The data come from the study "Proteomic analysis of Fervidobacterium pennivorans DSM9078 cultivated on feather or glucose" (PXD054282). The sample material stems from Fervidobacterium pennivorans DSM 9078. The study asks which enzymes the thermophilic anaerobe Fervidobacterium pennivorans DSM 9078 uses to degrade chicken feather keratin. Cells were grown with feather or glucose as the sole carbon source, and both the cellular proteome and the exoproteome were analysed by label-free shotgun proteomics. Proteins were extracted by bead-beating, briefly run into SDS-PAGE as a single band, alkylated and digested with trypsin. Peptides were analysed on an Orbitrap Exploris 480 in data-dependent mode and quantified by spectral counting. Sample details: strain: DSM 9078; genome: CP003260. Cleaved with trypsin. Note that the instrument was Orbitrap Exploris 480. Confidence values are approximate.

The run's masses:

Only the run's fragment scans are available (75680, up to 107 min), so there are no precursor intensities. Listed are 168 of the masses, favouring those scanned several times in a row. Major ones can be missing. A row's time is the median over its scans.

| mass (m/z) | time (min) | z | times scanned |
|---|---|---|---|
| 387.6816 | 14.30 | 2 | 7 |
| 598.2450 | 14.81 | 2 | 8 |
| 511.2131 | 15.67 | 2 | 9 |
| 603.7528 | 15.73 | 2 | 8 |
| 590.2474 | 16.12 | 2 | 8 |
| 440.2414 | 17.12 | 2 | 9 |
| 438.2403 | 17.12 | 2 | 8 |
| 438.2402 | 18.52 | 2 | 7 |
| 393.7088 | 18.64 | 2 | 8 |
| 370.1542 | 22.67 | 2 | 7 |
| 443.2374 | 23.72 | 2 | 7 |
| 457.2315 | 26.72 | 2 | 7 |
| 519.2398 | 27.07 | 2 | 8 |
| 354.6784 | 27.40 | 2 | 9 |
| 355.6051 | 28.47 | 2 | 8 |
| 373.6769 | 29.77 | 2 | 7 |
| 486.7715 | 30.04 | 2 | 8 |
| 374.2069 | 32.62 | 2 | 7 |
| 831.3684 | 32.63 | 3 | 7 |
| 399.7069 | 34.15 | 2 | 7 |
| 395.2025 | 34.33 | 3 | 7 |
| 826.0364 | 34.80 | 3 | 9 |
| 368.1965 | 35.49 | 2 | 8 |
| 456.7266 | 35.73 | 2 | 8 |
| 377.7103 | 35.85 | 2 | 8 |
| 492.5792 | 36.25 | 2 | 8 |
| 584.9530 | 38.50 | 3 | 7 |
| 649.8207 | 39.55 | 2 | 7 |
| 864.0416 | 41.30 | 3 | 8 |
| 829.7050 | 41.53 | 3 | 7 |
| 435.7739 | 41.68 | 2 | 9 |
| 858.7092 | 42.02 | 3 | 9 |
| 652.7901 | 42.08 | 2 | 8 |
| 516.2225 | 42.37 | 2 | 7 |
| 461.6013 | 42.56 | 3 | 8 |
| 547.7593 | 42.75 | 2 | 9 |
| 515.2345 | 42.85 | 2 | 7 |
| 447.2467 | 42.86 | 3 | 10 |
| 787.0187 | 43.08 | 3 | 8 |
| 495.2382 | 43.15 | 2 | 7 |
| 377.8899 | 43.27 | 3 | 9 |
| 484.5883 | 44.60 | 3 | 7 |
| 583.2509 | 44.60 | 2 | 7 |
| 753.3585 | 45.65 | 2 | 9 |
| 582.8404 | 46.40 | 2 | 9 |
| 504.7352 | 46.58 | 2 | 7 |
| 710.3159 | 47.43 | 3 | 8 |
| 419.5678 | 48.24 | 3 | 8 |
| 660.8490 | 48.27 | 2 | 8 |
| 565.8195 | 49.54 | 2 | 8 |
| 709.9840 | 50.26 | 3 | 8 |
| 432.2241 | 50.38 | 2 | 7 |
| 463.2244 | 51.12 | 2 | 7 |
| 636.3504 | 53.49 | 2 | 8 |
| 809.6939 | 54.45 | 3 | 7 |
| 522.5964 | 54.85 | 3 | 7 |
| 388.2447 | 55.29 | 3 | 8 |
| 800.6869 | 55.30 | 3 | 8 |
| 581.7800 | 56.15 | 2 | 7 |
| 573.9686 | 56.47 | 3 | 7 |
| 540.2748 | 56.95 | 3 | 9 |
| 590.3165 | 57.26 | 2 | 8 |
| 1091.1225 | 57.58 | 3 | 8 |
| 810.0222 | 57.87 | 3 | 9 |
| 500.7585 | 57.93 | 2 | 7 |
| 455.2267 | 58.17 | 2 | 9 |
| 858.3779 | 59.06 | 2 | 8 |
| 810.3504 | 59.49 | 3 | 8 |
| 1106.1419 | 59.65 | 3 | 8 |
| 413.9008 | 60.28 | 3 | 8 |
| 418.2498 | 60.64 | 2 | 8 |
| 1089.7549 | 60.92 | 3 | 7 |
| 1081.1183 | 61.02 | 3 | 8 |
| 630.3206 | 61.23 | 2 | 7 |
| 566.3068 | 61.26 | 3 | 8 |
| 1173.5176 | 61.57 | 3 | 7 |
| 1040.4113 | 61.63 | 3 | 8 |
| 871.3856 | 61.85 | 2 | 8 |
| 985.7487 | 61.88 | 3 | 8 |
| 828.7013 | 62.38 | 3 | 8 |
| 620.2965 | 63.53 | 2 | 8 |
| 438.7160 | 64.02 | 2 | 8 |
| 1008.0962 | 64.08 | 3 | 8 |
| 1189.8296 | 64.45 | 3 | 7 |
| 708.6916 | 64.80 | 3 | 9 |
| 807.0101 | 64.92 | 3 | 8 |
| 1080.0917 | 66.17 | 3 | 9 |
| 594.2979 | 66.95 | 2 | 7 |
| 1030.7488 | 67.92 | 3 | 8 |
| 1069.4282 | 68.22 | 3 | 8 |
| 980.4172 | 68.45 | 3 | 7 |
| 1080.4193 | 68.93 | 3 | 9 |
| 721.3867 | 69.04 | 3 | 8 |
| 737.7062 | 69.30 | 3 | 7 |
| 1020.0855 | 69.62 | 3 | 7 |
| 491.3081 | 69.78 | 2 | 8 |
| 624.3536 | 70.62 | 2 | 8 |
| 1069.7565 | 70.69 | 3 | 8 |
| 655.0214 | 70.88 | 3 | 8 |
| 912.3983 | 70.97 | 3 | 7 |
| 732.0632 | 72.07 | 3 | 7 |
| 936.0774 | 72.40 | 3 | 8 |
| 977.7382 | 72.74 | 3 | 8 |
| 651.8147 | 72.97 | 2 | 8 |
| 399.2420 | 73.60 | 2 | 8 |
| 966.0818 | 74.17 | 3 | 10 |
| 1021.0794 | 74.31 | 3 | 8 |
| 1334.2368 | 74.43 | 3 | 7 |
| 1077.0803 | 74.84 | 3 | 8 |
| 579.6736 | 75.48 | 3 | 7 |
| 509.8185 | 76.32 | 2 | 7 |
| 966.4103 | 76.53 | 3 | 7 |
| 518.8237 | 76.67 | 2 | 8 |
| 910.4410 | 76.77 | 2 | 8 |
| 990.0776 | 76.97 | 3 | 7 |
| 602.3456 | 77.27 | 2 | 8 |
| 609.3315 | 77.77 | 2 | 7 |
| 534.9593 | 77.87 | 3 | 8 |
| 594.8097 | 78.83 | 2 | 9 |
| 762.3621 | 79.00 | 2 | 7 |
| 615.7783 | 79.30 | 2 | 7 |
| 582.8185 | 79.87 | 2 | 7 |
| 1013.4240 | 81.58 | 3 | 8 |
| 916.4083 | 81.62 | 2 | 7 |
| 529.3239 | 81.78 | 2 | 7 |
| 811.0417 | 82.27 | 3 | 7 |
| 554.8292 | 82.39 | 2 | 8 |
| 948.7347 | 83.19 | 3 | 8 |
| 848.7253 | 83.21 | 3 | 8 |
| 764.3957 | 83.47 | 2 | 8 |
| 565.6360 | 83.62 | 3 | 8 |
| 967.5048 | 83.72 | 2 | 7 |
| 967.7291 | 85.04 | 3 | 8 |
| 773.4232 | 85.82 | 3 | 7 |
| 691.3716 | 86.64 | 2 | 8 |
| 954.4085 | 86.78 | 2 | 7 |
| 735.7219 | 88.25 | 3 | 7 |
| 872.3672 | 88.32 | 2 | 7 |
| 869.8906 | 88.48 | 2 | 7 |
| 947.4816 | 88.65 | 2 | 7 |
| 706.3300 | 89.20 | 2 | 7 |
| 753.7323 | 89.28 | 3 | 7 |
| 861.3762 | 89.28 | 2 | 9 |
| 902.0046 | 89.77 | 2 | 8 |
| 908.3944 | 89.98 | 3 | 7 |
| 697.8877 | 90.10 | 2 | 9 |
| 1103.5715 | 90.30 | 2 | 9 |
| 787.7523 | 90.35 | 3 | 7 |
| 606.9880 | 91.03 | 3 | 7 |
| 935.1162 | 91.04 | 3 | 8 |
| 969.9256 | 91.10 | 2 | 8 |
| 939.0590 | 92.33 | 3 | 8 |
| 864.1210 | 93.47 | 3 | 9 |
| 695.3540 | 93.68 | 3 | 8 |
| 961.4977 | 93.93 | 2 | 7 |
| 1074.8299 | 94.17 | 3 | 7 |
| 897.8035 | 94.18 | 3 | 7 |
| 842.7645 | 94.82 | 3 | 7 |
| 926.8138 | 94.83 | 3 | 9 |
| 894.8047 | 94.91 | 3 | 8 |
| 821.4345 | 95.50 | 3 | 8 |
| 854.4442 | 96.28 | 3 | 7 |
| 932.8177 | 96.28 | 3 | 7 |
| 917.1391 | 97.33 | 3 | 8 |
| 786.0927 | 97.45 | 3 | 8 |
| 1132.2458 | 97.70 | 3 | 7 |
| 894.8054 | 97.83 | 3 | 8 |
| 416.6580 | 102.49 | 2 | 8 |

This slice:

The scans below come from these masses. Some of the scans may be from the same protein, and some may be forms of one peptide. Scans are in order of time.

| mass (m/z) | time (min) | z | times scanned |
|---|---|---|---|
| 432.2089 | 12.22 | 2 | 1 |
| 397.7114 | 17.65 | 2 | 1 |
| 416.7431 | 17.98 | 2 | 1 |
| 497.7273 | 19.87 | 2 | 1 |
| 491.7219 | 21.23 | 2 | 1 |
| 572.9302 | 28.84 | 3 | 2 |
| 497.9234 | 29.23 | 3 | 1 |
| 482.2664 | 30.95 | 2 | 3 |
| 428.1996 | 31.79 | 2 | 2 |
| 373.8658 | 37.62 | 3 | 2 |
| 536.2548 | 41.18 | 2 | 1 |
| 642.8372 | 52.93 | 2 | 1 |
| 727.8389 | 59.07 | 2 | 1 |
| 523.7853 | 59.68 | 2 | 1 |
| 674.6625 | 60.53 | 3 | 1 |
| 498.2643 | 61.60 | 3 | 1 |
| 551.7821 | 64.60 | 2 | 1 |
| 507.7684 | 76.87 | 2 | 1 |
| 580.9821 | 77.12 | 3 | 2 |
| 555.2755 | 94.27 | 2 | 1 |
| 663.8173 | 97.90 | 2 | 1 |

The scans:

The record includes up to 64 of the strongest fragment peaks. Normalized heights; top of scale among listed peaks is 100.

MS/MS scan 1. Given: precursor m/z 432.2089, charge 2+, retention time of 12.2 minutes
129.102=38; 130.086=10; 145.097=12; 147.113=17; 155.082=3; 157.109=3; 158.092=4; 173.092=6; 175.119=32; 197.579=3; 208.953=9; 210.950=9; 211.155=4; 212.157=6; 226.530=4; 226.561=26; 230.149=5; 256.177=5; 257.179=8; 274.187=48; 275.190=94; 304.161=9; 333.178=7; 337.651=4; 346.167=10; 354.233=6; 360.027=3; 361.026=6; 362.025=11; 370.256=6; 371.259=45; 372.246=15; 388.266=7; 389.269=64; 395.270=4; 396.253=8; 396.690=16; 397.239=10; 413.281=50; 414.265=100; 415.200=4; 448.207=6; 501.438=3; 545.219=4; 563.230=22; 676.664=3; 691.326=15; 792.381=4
Interpreted peaks: y1-H2O 129.102; y1-NH3 130.086; a2 145.097; y1 147.113; b2-H2O 155.082; b2 173.092; y3 333.178; y6-NH3++ 337.651; y6++ 346.167; y7++ 396.690; y4 448.207; y5-H2O 545.219; y5 563.230; y6 691.326; y7 792.381
Assignment: ATKDDGEK (confidence 0.99)

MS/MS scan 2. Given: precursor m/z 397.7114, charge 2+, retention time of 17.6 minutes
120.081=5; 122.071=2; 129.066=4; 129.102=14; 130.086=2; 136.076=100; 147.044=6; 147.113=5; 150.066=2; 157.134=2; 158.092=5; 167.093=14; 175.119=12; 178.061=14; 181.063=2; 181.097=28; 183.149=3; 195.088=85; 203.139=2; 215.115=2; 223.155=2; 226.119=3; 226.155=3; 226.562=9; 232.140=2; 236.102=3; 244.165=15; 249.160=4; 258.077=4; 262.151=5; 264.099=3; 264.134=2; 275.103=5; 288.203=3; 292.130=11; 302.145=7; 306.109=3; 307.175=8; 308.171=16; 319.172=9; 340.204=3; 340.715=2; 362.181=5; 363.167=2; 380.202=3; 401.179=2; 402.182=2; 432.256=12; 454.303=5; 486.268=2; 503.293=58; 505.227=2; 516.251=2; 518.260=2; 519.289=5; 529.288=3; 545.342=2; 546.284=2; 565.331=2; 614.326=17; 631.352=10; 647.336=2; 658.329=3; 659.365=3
Interpreted peaks: immonium Y 136.076; y1-NH3 158.092; y1 175.119; y2-NH3 215.115; y2 232.140; a2 264.134; b2-NH3 275.103; b2 292.130; y3-NH3 302.145; y6-H2O++ 307.175; y3 319.172; b3 363.167; y4 432.256; y5-NH3 486.268; y5 503.293; y6-NH3 614.326; y6 631.352
Assignment: YQAISGR (confidence 0.99)

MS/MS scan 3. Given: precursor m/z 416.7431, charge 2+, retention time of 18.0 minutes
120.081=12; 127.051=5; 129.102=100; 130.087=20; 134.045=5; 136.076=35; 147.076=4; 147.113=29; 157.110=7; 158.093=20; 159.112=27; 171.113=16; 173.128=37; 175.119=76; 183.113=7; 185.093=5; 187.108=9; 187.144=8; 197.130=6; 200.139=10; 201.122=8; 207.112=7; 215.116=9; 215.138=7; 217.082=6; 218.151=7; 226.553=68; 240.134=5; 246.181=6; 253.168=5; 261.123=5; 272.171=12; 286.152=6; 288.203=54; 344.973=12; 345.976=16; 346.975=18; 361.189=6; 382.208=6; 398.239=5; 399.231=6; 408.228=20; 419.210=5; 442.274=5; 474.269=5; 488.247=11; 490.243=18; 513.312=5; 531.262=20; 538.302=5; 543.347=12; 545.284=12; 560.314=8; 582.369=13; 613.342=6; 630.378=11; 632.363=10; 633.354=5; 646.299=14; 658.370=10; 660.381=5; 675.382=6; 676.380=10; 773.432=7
Interpreted peaks: immonium Y 136.076; y1-H2O 157.110; y1-NH3 158.093; y1 175.119; y2 288.203; prec-NH3++ 408.228; y4 442.274; y5 513.312; b5 545.284; b6 658.370; y6 676.380
Assignment: RYAPGLR (confidence 0.95)

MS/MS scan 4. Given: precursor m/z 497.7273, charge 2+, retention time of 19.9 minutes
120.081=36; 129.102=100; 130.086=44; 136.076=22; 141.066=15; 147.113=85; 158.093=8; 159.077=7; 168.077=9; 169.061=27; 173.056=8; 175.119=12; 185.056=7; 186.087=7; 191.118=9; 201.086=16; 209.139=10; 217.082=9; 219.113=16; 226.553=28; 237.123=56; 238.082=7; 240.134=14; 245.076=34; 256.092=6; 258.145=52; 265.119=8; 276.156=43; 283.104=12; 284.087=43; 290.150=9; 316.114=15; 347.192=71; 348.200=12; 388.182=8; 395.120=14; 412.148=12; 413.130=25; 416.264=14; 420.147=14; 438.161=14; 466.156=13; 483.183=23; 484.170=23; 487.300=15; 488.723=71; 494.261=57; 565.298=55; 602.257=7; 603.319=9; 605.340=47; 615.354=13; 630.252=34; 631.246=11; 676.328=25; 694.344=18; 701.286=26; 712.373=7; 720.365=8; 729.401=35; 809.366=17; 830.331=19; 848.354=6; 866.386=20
Interpreted peaks: immonium F 120.081; y1-H2O 129.102; y1-NH3 130.086; y1 147.113; a2 158.093; b2-H2O 168.077; b2-NH3 169.061; internal-GD 173.056; b2 186.087; internal-AF-CO 191.118; internal-EA 201.086; internal-DE-CO 217.082; internal-AF 219.113; internal-DE 245.076; y2-H2O 258.145; y2 276.156; b3-H2O 283.104; b3-NH3 284.087; internal-AFA 290.150; internal-DEA 316.114; y3 347.192; b4-H2O 412.148; b4-NH3 413.130; b5-H2O 483.183; b5-NH3 484.170; prec-H2O++ 488.723; y4 494.261; y5 565.298; b6-H2O 630.252; y6-H2O 676.328; y6 694.344; b7-H2O 701.286; y7 809.366; b8-H2O 830.331; y8 866.386
Assignment: QGDEAFAEK (confidence 0.99)
Further peaks fit a co-eluting peptide: TYNQAGIAR, charge 2, m/z 497.26; its peaks: y1 175.119; b2 265.119; y4 416.264; y5 487.300; y6 615.354; y7 729.401

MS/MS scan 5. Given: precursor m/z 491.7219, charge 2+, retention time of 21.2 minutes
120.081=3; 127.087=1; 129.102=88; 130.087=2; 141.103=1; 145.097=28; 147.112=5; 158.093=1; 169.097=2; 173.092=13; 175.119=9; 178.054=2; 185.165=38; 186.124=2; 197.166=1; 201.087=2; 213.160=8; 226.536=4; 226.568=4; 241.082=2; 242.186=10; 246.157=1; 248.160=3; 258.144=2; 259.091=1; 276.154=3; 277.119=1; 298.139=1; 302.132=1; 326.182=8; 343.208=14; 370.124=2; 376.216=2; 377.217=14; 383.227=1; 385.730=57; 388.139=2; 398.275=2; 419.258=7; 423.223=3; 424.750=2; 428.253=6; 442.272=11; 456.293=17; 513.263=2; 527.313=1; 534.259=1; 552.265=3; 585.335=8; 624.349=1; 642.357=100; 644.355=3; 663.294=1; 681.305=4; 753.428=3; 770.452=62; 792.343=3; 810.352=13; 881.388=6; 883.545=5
Interpreted peaks: immonium F 120.081; y1-H2O 129.102; y1-NH3 130.087; a2 145.097; y1 147.112; b2 173.092; y2-H2O 258.144; y2 276.154; b3 302.132; y3 423.223; y4-H2O 534.259; y4 552.265; y5-H2O 663.294; y5 681.305; y6-H2O 792.343; y6 810.352; y7 881.388
Assignment: TAEEEFEK (confidence 0.90)

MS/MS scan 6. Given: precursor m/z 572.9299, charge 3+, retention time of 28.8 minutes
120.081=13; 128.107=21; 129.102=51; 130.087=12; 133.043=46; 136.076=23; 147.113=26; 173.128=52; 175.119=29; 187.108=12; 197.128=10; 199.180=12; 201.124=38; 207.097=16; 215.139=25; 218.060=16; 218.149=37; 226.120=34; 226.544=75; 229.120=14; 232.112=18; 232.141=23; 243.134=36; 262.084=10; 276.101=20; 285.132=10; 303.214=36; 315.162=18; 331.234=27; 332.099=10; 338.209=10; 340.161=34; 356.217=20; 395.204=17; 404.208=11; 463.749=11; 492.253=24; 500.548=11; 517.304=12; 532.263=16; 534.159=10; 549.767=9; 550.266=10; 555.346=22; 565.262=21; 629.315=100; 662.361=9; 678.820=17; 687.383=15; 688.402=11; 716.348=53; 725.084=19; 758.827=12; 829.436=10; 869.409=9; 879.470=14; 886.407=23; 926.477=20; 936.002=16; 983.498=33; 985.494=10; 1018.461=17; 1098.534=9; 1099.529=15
Interpreted peaks: immonium C(cam) 133.043; immonium Y 136.076; a2 173.128; y1 175.119; b2 201.124; y2 232.141; y5++ 315.162; y3 395.204; y8++ 463.749; y9++ 492.253; y4 532.263; y10++ 549.767; y10++ isotope 550.266; y5 629.315; y13++ 678.820; y6 716.348; y14++ 758.827; y7 829.436; y8 926.477; y9 983.498; y10 1098.534
Assignment: VTC(cam)GNSDGPLSPHYGR (confidence 0.99)

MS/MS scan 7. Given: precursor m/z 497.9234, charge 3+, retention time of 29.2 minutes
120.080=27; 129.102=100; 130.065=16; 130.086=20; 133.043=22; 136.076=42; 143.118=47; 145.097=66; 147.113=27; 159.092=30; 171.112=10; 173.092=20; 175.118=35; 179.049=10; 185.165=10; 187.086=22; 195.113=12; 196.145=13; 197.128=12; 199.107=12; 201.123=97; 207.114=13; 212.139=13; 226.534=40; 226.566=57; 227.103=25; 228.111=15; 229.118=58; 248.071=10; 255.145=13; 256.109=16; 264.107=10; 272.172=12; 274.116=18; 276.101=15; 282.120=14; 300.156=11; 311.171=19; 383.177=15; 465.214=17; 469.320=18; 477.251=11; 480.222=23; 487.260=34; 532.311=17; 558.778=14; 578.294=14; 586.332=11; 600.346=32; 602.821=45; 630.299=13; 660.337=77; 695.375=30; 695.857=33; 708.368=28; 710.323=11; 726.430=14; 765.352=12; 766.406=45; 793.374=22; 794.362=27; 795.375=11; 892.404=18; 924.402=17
Interpreted peaks: immonium Y 136.076; a2 145.097; b2 173.092; y1 175.118; y2-NH3 255.145; y2 272.172; y4 487.260; y5 600.346; y10++ 602.821; y11++ 660.337; y12++ 695.857; b8 892.404
Assignment: TADGREYVITNPR (confidence 0.99)

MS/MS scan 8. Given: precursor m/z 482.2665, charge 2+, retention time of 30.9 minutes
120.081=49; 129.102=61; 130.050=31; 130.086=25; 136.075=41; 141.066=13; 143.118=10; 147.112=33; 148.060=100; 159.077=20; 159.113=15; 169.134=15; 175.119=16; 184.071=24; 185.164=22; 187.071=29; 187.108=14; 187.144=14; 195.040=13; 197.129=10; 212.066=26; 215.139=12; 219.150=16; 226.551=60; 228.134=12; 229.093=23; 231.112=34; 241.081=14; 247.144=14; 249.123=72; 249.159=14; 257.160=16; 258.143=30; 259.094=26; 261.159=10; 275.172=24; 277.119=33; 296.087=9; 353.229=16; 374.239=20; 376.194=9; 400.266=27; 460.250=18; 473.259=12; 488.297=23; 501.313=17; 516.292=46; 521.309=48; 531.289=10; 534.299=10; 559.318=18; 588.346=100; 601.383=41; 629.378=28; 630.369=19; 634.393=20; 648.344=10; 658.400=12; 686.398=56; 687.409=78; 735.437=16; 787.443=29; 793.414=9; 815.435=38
Interpreted peaks: immonium F 120.081; y1-H2O 129.102; y1-NH3 130.086; y1 147.112; b2-NH3 212.066; b2 229.093; y2-H2O 257.160; y2-NH3 258.143; y4++ 261.159; y2 275.172; y3 374.239; prec-H2O++ 473.259; y4 521.309; y5 634.393; y6 735.437
Assignment: NNTIFVQK (confidence 0.95)

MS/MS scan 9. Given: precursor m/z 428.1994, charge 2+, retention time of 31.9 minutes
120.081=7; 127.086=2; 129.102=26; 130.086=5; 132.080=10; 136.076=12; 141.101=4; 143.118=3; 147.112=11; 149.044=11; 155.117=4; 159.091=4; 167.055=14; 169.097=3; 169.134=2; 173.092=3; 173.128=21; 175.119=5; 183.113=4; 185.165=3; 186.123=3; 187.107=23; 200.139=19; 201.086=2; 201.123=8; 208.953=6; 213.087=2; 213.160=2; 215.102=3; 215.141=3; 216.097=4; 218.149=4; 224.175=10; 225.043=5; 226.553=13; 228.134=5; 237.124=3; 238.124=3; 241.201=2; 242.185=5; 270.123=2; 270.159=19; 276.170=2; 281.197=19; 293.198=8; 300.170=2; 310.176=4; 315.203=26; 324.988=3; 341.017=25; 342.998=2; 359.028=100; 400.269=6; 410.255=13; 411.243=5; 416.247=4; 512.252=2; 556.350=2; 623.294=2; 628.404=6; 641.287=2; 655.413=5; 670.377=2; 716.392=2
Interpreted peaks: y1-H2O 129.102; y1-NH3 130.086; immonium Y 136.076; y1 147.112; a2 187.107; b2 215.102; y2 310.176; y4 512.252; y5 641.287
Assignment: DVEAMYK (confidence 0.90)

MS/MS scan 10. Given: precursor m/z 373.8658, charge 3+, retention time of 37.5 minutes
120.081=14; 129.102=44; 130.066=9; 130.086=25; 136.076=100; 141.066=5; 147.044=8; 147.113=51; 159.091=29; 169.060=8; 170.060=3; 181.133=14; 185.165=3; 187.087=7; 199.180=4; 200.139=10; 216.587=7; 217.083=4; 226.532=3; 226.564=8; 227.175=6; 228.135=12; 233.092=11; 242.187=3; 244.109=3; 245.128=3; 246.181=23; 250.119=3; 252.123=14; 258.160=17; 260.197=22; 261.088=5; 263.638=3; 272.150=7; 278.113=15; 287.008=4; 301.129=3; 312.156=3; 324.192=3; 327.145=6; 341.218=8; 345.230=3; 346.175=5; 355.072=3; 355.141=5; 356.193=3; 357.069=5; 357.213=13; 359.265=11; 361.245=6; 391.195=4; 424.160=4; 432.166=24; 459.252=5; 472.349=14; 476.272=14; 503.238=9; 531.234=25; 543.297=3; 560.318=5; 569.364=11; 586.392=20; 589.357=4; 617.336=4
Interpreted peaks: y1-H2O 129.102; y1-NH3 130.086; y1 147.113; b3++ 216.587; y2-H2O 242.187; y2 260.197; y3 361.245; b3 432.166; y4 476.272; a4 503.238; b4 531.234; y5 589.357
Assignment: C(cam)RDVLDTLK (confidence 0.99)

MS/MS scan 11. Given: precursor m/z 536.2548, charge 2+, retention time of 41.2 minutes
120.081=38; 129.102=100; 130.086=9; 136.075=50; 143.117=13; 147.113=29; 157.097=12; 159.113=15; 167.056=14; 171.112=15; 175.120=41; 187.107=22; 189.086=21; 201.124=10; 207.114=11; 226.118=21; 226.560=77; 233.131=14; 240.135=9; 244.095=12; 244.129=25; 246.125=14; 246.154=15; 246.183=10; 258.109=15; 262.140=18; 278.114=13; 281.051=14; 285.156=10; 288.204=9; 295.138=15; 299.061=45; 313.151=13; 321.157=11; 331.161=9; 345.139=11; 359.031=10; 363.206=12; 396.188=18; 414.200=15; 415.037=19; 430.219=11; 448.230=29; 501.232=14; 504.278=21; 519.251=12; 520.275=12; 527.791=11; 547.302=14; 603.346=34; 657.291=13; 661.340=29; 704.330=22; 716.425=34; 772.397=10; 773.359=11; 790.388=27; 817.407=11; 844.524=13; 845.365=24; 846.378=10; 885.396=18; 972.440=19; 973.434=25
Interpreted peaks: y1-H2O 129.102; y1-NH3 130.086; immonium Y 136.075; y1 147.113; a2 159.113; b2 187.107; y5 657.291; y7 885.396; y8 972.440
Assignment: VSDIYSEMK (confidence 0.70) / other (confidence 0.30)

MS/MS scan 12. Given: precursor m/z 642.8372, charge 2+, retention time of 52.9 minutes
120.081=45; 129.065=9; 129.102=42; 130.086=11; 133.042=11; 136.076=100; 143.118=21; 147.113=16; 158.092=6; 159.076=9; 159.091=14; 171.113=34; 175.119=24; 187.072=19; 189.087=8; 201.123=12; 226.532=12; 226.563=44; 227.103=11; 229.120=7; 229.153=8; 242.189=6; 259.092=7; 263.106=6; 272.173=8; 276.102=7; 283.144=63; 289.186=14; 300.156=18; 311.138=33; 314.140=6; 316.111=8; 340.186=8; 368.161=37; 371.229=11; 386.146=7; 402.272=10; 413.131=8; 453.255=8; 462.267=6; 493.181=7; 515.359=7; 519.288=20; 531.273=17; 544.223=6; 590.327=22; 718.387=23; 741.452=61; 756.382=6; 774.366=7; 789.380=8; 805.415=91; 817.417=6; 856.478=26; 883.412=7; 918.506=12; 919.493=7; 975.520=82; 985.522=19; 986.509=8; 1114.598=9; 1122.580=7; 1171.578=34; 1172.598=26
Interpreted peaks: y1-H2O 129.102; y1-NH3 130.086; a2 143.118; y1 147.113; b2 171.113; y2-NH3 201.123; y3 289.186; b3 300.156; internal-PEL 340.186; y7++ 371.229; y4 402.272; y5 515.359; b5 544.223; y7 741.452; y8 856.478; b8 883.412; y9 985.522; y11 1171.578
Assignment: IGEEDPELLAAK (confidence 0.99)
Further peaks fit a co-eluting peptide: YFGISQAGSTVR, charge 2, m/z 643.33; its peaks: y1 175.119; b2 311.138; b3 368.161; y4 462.267; y5 519.288; y6 590.327; y7 718.387; y8 805.415; y9 918.506; y10 975.520

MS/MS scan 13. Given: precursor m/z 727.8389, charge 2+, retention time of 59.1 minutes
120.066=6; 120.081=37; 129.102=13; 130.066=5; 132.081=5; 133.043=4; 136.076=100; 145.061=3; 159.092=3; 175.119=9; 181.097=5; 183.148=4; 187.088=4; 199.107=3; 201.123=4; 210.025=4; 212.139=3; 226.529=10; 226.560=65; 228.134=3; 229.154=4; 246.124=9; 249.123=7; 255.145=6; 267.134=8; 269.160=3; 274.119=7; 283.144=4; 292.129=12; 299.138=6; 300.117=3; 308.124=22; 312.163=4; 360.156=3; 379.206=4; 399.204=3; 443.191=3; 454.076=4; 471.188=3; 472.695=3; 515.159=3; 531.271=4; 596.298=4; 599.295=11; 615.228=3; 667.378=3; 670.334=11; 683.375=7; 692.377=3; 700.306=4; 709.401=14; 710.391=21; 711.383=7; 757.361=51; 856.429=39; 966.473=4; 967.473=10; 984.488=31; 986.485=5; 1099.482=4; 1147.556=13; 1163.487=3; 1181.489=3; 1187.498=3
Interpreted peaks: immonium F 120.081; immonium Y 136.076; b2 145.061; y1 175.119; internal-QV 228.134; internal-YQ 292.129; b3 308.124; y3 379.206; a4 443.191; b4 471.188; y5 599.295; y6 670.334; y7 757.361; y8 856.429; y9-H2O 966.473; y9-NH3 967.473; y9 984.488; y10 1147.556
Assignment: SGYYQVSAGYGFR (confidence 0.99)

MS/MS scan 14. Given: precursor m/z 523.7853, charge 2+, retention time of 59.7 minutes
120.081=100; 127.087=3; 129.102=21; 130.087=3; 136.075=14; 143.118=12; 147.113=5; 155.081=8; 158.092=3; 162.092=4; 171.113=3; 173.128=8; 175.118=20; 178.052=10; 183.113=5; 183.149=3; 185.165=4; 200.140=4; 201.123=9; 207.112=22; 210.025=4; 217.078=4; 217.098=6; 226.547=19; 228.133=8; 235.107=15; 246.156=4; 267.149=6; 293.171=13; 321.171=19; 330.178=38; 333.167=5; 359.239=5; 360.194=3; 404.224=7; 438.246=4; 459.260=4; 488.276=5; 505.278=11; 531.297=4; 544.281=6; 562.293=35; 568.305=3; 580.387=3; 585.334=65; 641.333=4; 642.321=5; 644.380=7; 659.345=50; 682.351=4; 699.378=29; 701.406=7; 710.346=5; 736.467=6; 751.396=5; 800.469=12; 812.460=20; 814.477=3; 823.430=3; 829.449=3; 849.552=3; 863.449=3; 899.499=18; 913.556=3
Interpreted peaks: immonium F 120.081; y1-NH3 158.092; internal-SL-CO 173.128; y1 175.118; internal-SL-H2O 183.113; internal-LN-CO 200.140; internal-SL 201.123; a2 207.112; b2-H2O 217.098; internal-LN 228.133; b2 235.107; y2 246.156; y5++ 293.171; b3-H2O 330.178; y3 359.239; y5-NH3 568.305; y5 585.334; y6-NH3 682.351; y6 699.378; y7 812.460; y8 899.499
Assignment: FSLNPELAR (confidence 0.99)

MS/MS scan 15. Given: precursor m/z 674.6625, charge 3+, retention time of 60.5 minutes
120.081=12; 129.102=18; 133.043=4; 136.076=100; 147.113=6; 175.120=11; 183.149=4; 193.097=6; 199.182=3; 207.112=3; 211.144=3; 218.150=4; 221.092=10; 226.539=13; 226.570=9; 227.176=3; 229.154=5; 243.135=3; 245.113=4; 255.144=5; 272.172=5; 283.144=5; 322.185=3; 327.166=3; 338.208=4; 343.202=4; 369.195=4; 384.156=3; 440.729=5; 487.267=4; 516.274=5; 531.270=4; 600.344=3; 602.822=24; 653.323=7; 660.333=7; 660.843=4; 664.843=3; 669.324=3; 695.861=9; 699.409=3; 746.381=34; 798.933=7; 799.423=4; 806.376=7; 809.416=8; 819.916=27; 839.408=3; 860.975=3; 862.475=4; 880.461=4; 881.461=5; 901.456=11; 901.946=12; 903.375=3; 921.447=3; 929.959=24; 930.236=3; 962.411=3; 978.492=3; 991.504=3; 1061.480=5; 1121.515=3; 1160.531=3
Against scan 7, this peptide measures about 530.22 Da heavier. Shared peaks include that scan's y1, y2, y4, y5, y10++, y11++ and y12++.
Interpreted peaks: immonium F 120.081; immonium Y 136.076; y1 175.120; a2 193.097; b2 221.092; y2-NH3 255.144; y2 272.172; y3-NH3 369.195; b3 384.156; y4 487.267; y5 600.344; y10++ 602.822; y11++ 660.333; y12++ 695.861; y6 699.409; y13++ 746.381; y14++ 819.916; y7 862.475; y15++ 901.456; y16-NH3++ 921.447; y16++ 929.959; y8 991.504
Assignment: YGYFTADGREYVITNPR (confidence 0.99)

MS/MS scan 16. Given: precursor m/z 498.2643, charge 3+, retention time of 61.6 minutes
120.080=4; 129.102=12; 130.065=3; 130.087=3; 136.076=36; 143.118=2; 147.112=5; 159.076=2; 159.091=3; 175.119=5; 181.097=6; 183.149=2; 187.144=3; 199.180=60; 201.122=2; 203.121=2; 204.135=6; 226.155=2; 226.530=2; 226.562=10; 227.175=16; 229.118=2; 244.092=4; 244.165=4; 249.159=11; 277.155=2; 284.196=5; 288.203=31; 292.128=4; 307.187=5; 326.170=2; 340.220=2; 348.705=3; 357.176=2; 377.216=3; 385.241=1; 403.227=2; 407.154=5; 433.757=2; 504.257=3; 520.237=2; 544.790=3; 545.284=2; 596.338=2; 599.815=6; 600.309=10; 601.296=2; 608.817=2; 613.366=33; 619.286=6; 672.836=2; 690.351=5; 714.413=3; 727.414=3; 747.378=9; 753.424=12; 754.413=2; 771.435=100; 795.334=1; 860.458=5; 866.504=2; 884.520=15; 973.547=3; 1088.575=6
Interpreted peaks: y1-H2O 129.102; y1-NH3 130.087; immonium Y 136.076; y1 147.112; immonium W 159.091; y2 204.135; a2 249.159; b2 277.155; internal-QDL 357.176; a3 377.216; internal-YQD 407.154; y4 504.257; b4 520.237; y9++ 544.790; y10-H2O++ 599.815; y10-NH3++ 600.309; y10++ 608.817; y5 619.286; y11++ 690.351; y6 747.378; y7 860.458; y8 973.547; y9 1088.575
Assignment: LYQDLIKDNWGK (confidence 0.99)

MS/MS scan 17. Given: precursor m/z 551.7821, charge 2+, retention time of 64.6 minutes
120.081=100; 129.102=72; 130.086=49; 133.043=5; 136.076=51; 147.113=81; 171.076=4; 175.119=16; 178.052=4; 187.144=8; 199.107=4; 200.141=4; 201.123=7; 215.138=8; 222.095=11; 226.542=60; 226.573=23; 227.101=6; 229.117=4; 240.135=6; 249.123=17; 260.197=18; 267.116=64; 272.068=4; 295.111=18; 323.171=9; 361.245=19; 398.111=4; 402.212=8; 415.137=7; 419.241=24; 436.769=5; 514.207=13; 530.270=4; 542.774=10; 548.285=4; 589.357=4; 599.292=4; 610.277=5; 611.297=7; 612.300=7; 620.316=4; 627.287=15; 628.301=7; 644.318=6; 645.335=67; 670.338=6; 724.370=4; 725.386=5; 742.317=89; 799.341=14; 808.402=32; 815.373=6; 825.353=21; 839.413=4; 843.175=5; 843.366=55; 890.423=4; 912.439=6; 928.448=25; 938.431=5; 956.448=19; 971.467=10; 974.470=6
Against scan 10, the neutral mass is about 17.03 Da lighter. The peaks in common include that scan's y1, y2, y3 and y5. Shifted by that mass: that scan's b3 to 415.137, b4 to 514.207.
Interpreted peaks: y1-H2O 129.102; y1-NH3 130.086; y1 147.113; y2 260.197; y3 361.245; b3-NH3 398.111; b3 415.137; b4 514.207; prec-H2O++ 542.774; y5 589.357; a5 599.292; b5 627.287; b6 742.317; a7 815.373; b7-H2O 825.353; b7 843.366; a8 928.448; b8-H2O 938.431; b8 956.448
Assignment: C(pyrocam)RDVLDTLK (confidence 0.70) / other (confidence 0.30)

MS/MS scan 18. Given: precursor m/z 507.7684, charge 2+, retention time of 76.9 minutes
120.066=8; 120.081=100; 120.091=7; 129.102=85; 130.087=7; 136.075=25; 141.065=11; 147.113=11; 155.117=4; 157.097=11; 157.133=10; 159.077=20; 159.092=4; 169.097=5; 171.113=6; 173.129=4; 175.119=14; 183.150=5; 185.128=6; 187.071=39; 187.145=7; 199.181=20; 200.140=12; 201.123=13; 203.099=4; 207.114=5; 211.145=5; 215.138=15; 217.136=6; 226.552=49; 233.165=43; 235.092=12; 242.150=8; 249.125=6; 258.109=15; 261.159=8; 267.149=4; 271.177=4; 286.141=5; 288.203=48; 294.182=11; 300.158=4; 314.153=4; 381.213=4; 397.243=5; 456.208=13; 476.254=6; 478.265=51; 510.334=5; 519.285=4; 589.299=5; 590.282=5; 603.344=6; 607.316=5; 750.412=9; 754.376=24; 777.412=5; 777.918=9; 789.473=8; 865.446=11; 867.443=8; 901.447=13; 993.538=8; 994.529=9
Interpreted peaks: immonium F 120.081; y1-H2O 129.102; y1-NH3 130.087; y1 147.113; a2 233.165; b2 261.159; y2 294.182; y3 381.213; y4 478.265; y5-H2O 589.299; y5-NH3 590.282; y6 754.376; y7 901.447
Assignment: LFFEPSFK (confidence 0.99)

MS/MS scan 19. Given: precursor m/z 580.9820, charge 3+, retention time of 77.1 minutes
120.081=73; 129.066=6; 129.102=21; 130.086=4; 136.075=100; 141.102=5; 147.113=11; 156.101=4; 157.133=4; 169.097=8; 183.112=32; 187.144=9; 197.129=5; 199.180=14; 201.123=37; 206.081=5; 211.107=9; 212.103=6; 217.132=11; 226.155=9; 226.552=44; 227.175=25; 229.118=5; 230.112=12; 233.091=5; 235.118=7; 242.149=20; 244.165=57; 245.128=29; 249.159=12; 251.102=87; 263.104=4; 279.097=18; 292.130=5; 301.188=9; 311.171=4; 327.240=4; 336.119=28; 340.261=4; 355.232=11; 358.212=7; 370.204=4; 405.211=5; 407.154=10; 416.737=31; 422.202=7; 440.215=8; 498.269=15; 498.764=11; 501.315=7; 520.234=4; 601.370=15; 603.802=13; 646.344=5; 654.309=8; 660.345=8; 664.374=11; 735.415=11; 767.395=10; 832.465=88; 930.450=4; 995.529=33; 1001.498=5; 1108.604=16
Interpreted peaks: internal-GA 129.066; immonium Y 136.075; internal-PA-CO 141.102; internal-PA 169.097; internal-LL-CO 199.180; internal-KP 226.155; internal-LL 227.175; internal-GAL 242.149; a2 251.102; b2 279.097; internal-YGA 292.130; b3 336.119; internal-LLL 340.261; internal-GALL 355.232; internal-YGAL 405.211; b4 407.154; y7++ 416.737; y8++ 498.269; y4 501.315; b5 520.234; y5 664.374; y6 735.415; y7 832.465; y8 995.529; y9 1108.604
Assignment: DYGALLLYPAYTKPR (confidence 0.99)

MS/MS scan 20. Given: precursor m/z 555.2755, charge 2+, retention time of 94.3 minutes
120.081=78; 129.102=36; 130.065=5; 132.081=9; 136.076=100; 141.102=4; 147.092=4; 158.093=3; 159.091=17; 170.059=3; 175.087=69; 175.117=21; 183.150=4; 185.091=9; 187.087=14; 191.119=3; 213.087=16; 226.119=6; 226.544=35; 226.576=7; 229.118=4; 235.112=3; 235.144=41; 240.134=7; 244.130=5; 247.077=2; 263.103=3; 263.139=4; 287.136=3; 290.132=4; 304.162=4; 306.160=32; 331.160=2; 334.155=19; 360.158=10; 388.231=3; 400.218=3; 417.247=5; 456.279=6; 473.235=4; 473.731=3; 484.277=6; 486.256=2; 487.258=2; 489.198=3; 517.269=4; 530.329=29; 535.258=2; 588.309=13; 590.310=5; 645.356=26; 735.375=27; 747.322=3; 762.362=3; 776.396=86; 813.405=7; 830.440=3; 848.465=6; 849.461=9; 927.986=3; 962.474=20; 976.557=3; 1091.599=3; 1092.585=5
Interpreted peaks: immonium F 120.081; y1-NH3 158.093; immonium W 159.091; y1 175.117; y2-NH3 287.136; y2 304.162; a2 306.160; b2 334.155; internal-MDL 360.158; y3-NH3 400.218; y3 417.247; y4 530.329; y5 645.356; y6 776.396; y7 962.474
Assignment: FWMDLLER (confidence 0.99)

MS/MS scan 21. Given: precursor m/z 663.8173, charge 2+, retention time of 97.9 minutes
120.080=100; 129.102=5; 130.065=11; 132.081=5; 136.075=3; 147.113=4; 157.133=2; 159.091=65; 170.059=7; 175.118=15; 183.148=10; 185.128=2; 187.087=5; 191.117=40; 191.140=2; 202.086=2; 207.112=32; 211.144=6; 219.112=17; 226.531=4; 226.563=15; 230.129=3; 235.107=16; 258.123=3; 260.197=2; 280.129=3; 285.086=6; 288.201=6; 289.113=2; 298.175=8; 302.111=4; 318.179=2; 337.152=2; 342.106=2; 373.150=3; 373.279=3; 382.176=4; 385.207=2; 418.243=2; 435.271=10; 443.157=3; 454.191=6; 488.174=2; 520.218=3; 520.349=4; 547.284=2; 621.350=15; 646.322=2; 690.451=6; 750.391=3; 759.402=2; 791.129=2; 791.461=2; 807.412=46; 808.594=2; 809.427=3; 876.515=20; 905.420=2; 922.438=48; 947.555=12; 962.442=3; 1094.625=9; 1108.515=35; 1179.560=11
Interpreted peaks: immonium F 120.080; immonium W 159.091; y1 175.118; a2 191.117; b2 219.112; internal-AW-CO 230.129; internal-AW 258.123; y2 288.201; internal-WD 302.111; internal-AWD 373.150; y3-NH3 418.243; y3 435.271; internal-WDGE 488.174; b4 520.218; y4 621.350; y5 750.391; y6 807.412; y7-NH3 905.420; y7 922.438; y8 1108.515; y9 1179.560
Assignment: FAWDGEWFIR (confidence 0.99)

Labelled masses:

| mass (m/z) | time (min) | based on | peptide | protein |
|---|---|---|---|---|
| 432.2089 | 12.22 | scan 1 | ATKDDGEK | Cellobiose phosphorylase (H9UBN9) |
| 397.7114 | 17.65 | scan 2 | YQAISGR | Cellobiose phosphorylase (H9UBN9) |
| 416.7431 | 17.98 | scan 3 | RYAPGLR | Cellobiose phosphorylase (H9UBN9) |
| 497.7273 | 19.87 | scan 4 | QGDEAFAEK | Cellobiose phosphorylase (H9UBN9) |
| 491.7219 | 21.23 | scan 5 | TAEEEFEK | Cellobiose phosphorylase (H9UBN9) |
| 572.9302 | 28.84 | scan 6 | VTC(cam)GNSDGPLSPHYGR | Cellobiose phosphorylase (H9UBN9) |
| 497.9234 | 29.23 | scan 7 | TADGREYVITNPR | Cellobiose phosphorylase (H9UBN9) |
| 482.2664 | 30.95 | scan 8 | NNTIFVQK | Cellobiose phosphorylase (H9UBN9) |
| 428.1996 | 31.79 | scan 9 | DVEAMYK | Cellobiose phosphorylase (H9UBN9) |
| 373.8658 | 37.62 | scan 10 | C(cam)RDVLDTLK | Cellobiose phosphorylase (H9UBN9) |
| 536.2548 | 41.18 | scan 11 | VSDIYSEMK (uncertain) | Cellobiose phosphorylase (H9UBN9), if the peptide is right |
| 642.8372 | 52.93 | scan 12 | IGEEDPELLAAK | Cellobiose phosphorylase (H9UBN9) |
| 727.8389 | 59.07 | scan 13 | SGYYQVSAGYGFR | Cellobiose phosphorylase (H9UBN9) |
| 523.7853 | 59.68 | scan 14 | FSLNPELAR | Cellobiose phosphorylase (H9UBN9) |
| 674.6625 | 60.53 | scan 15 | YGYFTADGREYVITNPR | Cellobiose phosphorylase (H9UBN9) |
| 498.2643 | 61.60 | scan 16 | LYQDLIKDNWGK | Cellobiose phosphorylase (H9UBN9) |
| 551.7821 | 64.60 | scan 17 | C(pyrocam)RDVLDTLK (uncertain) | Cellobiose phosphorylase (H9UBN9), if the peptide is right |
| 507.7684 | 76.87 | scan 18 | LFFEPSFK | Cellobiose phosphorylase (H9UBN9) |
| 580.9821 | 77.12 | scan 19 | DYGALLLYPAYTKPR | Cellobiose phosphorylase (H9UBN9) |
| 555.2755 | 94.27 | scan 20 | FWMDLLER | Cellobiose phosphorylase (H9UBN9) |
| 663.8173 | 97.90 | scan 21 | FAWDGEWFIR | Cellobiose phosphorylase (H9UBN9) |

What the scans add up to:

- Scans 1, 2, 3, 4, 5, 6, 7, 8, 9, 10, 12, 13, 14, 15, 16, 18, 19, 20 and 21: 19 peptides of Cellobiose phosphorylase (Ferpe_0816, H9UBN9). These scans cover residues 8-24, 63-74, 173-188, 282-293, 299-306, 310-317, 337-343, 348-360, 370-378, 512-529, 535-552, 596-610, 618-624, 646-652 and 675-690 of its 788 residues. Scans 11 and 17 may belong here too.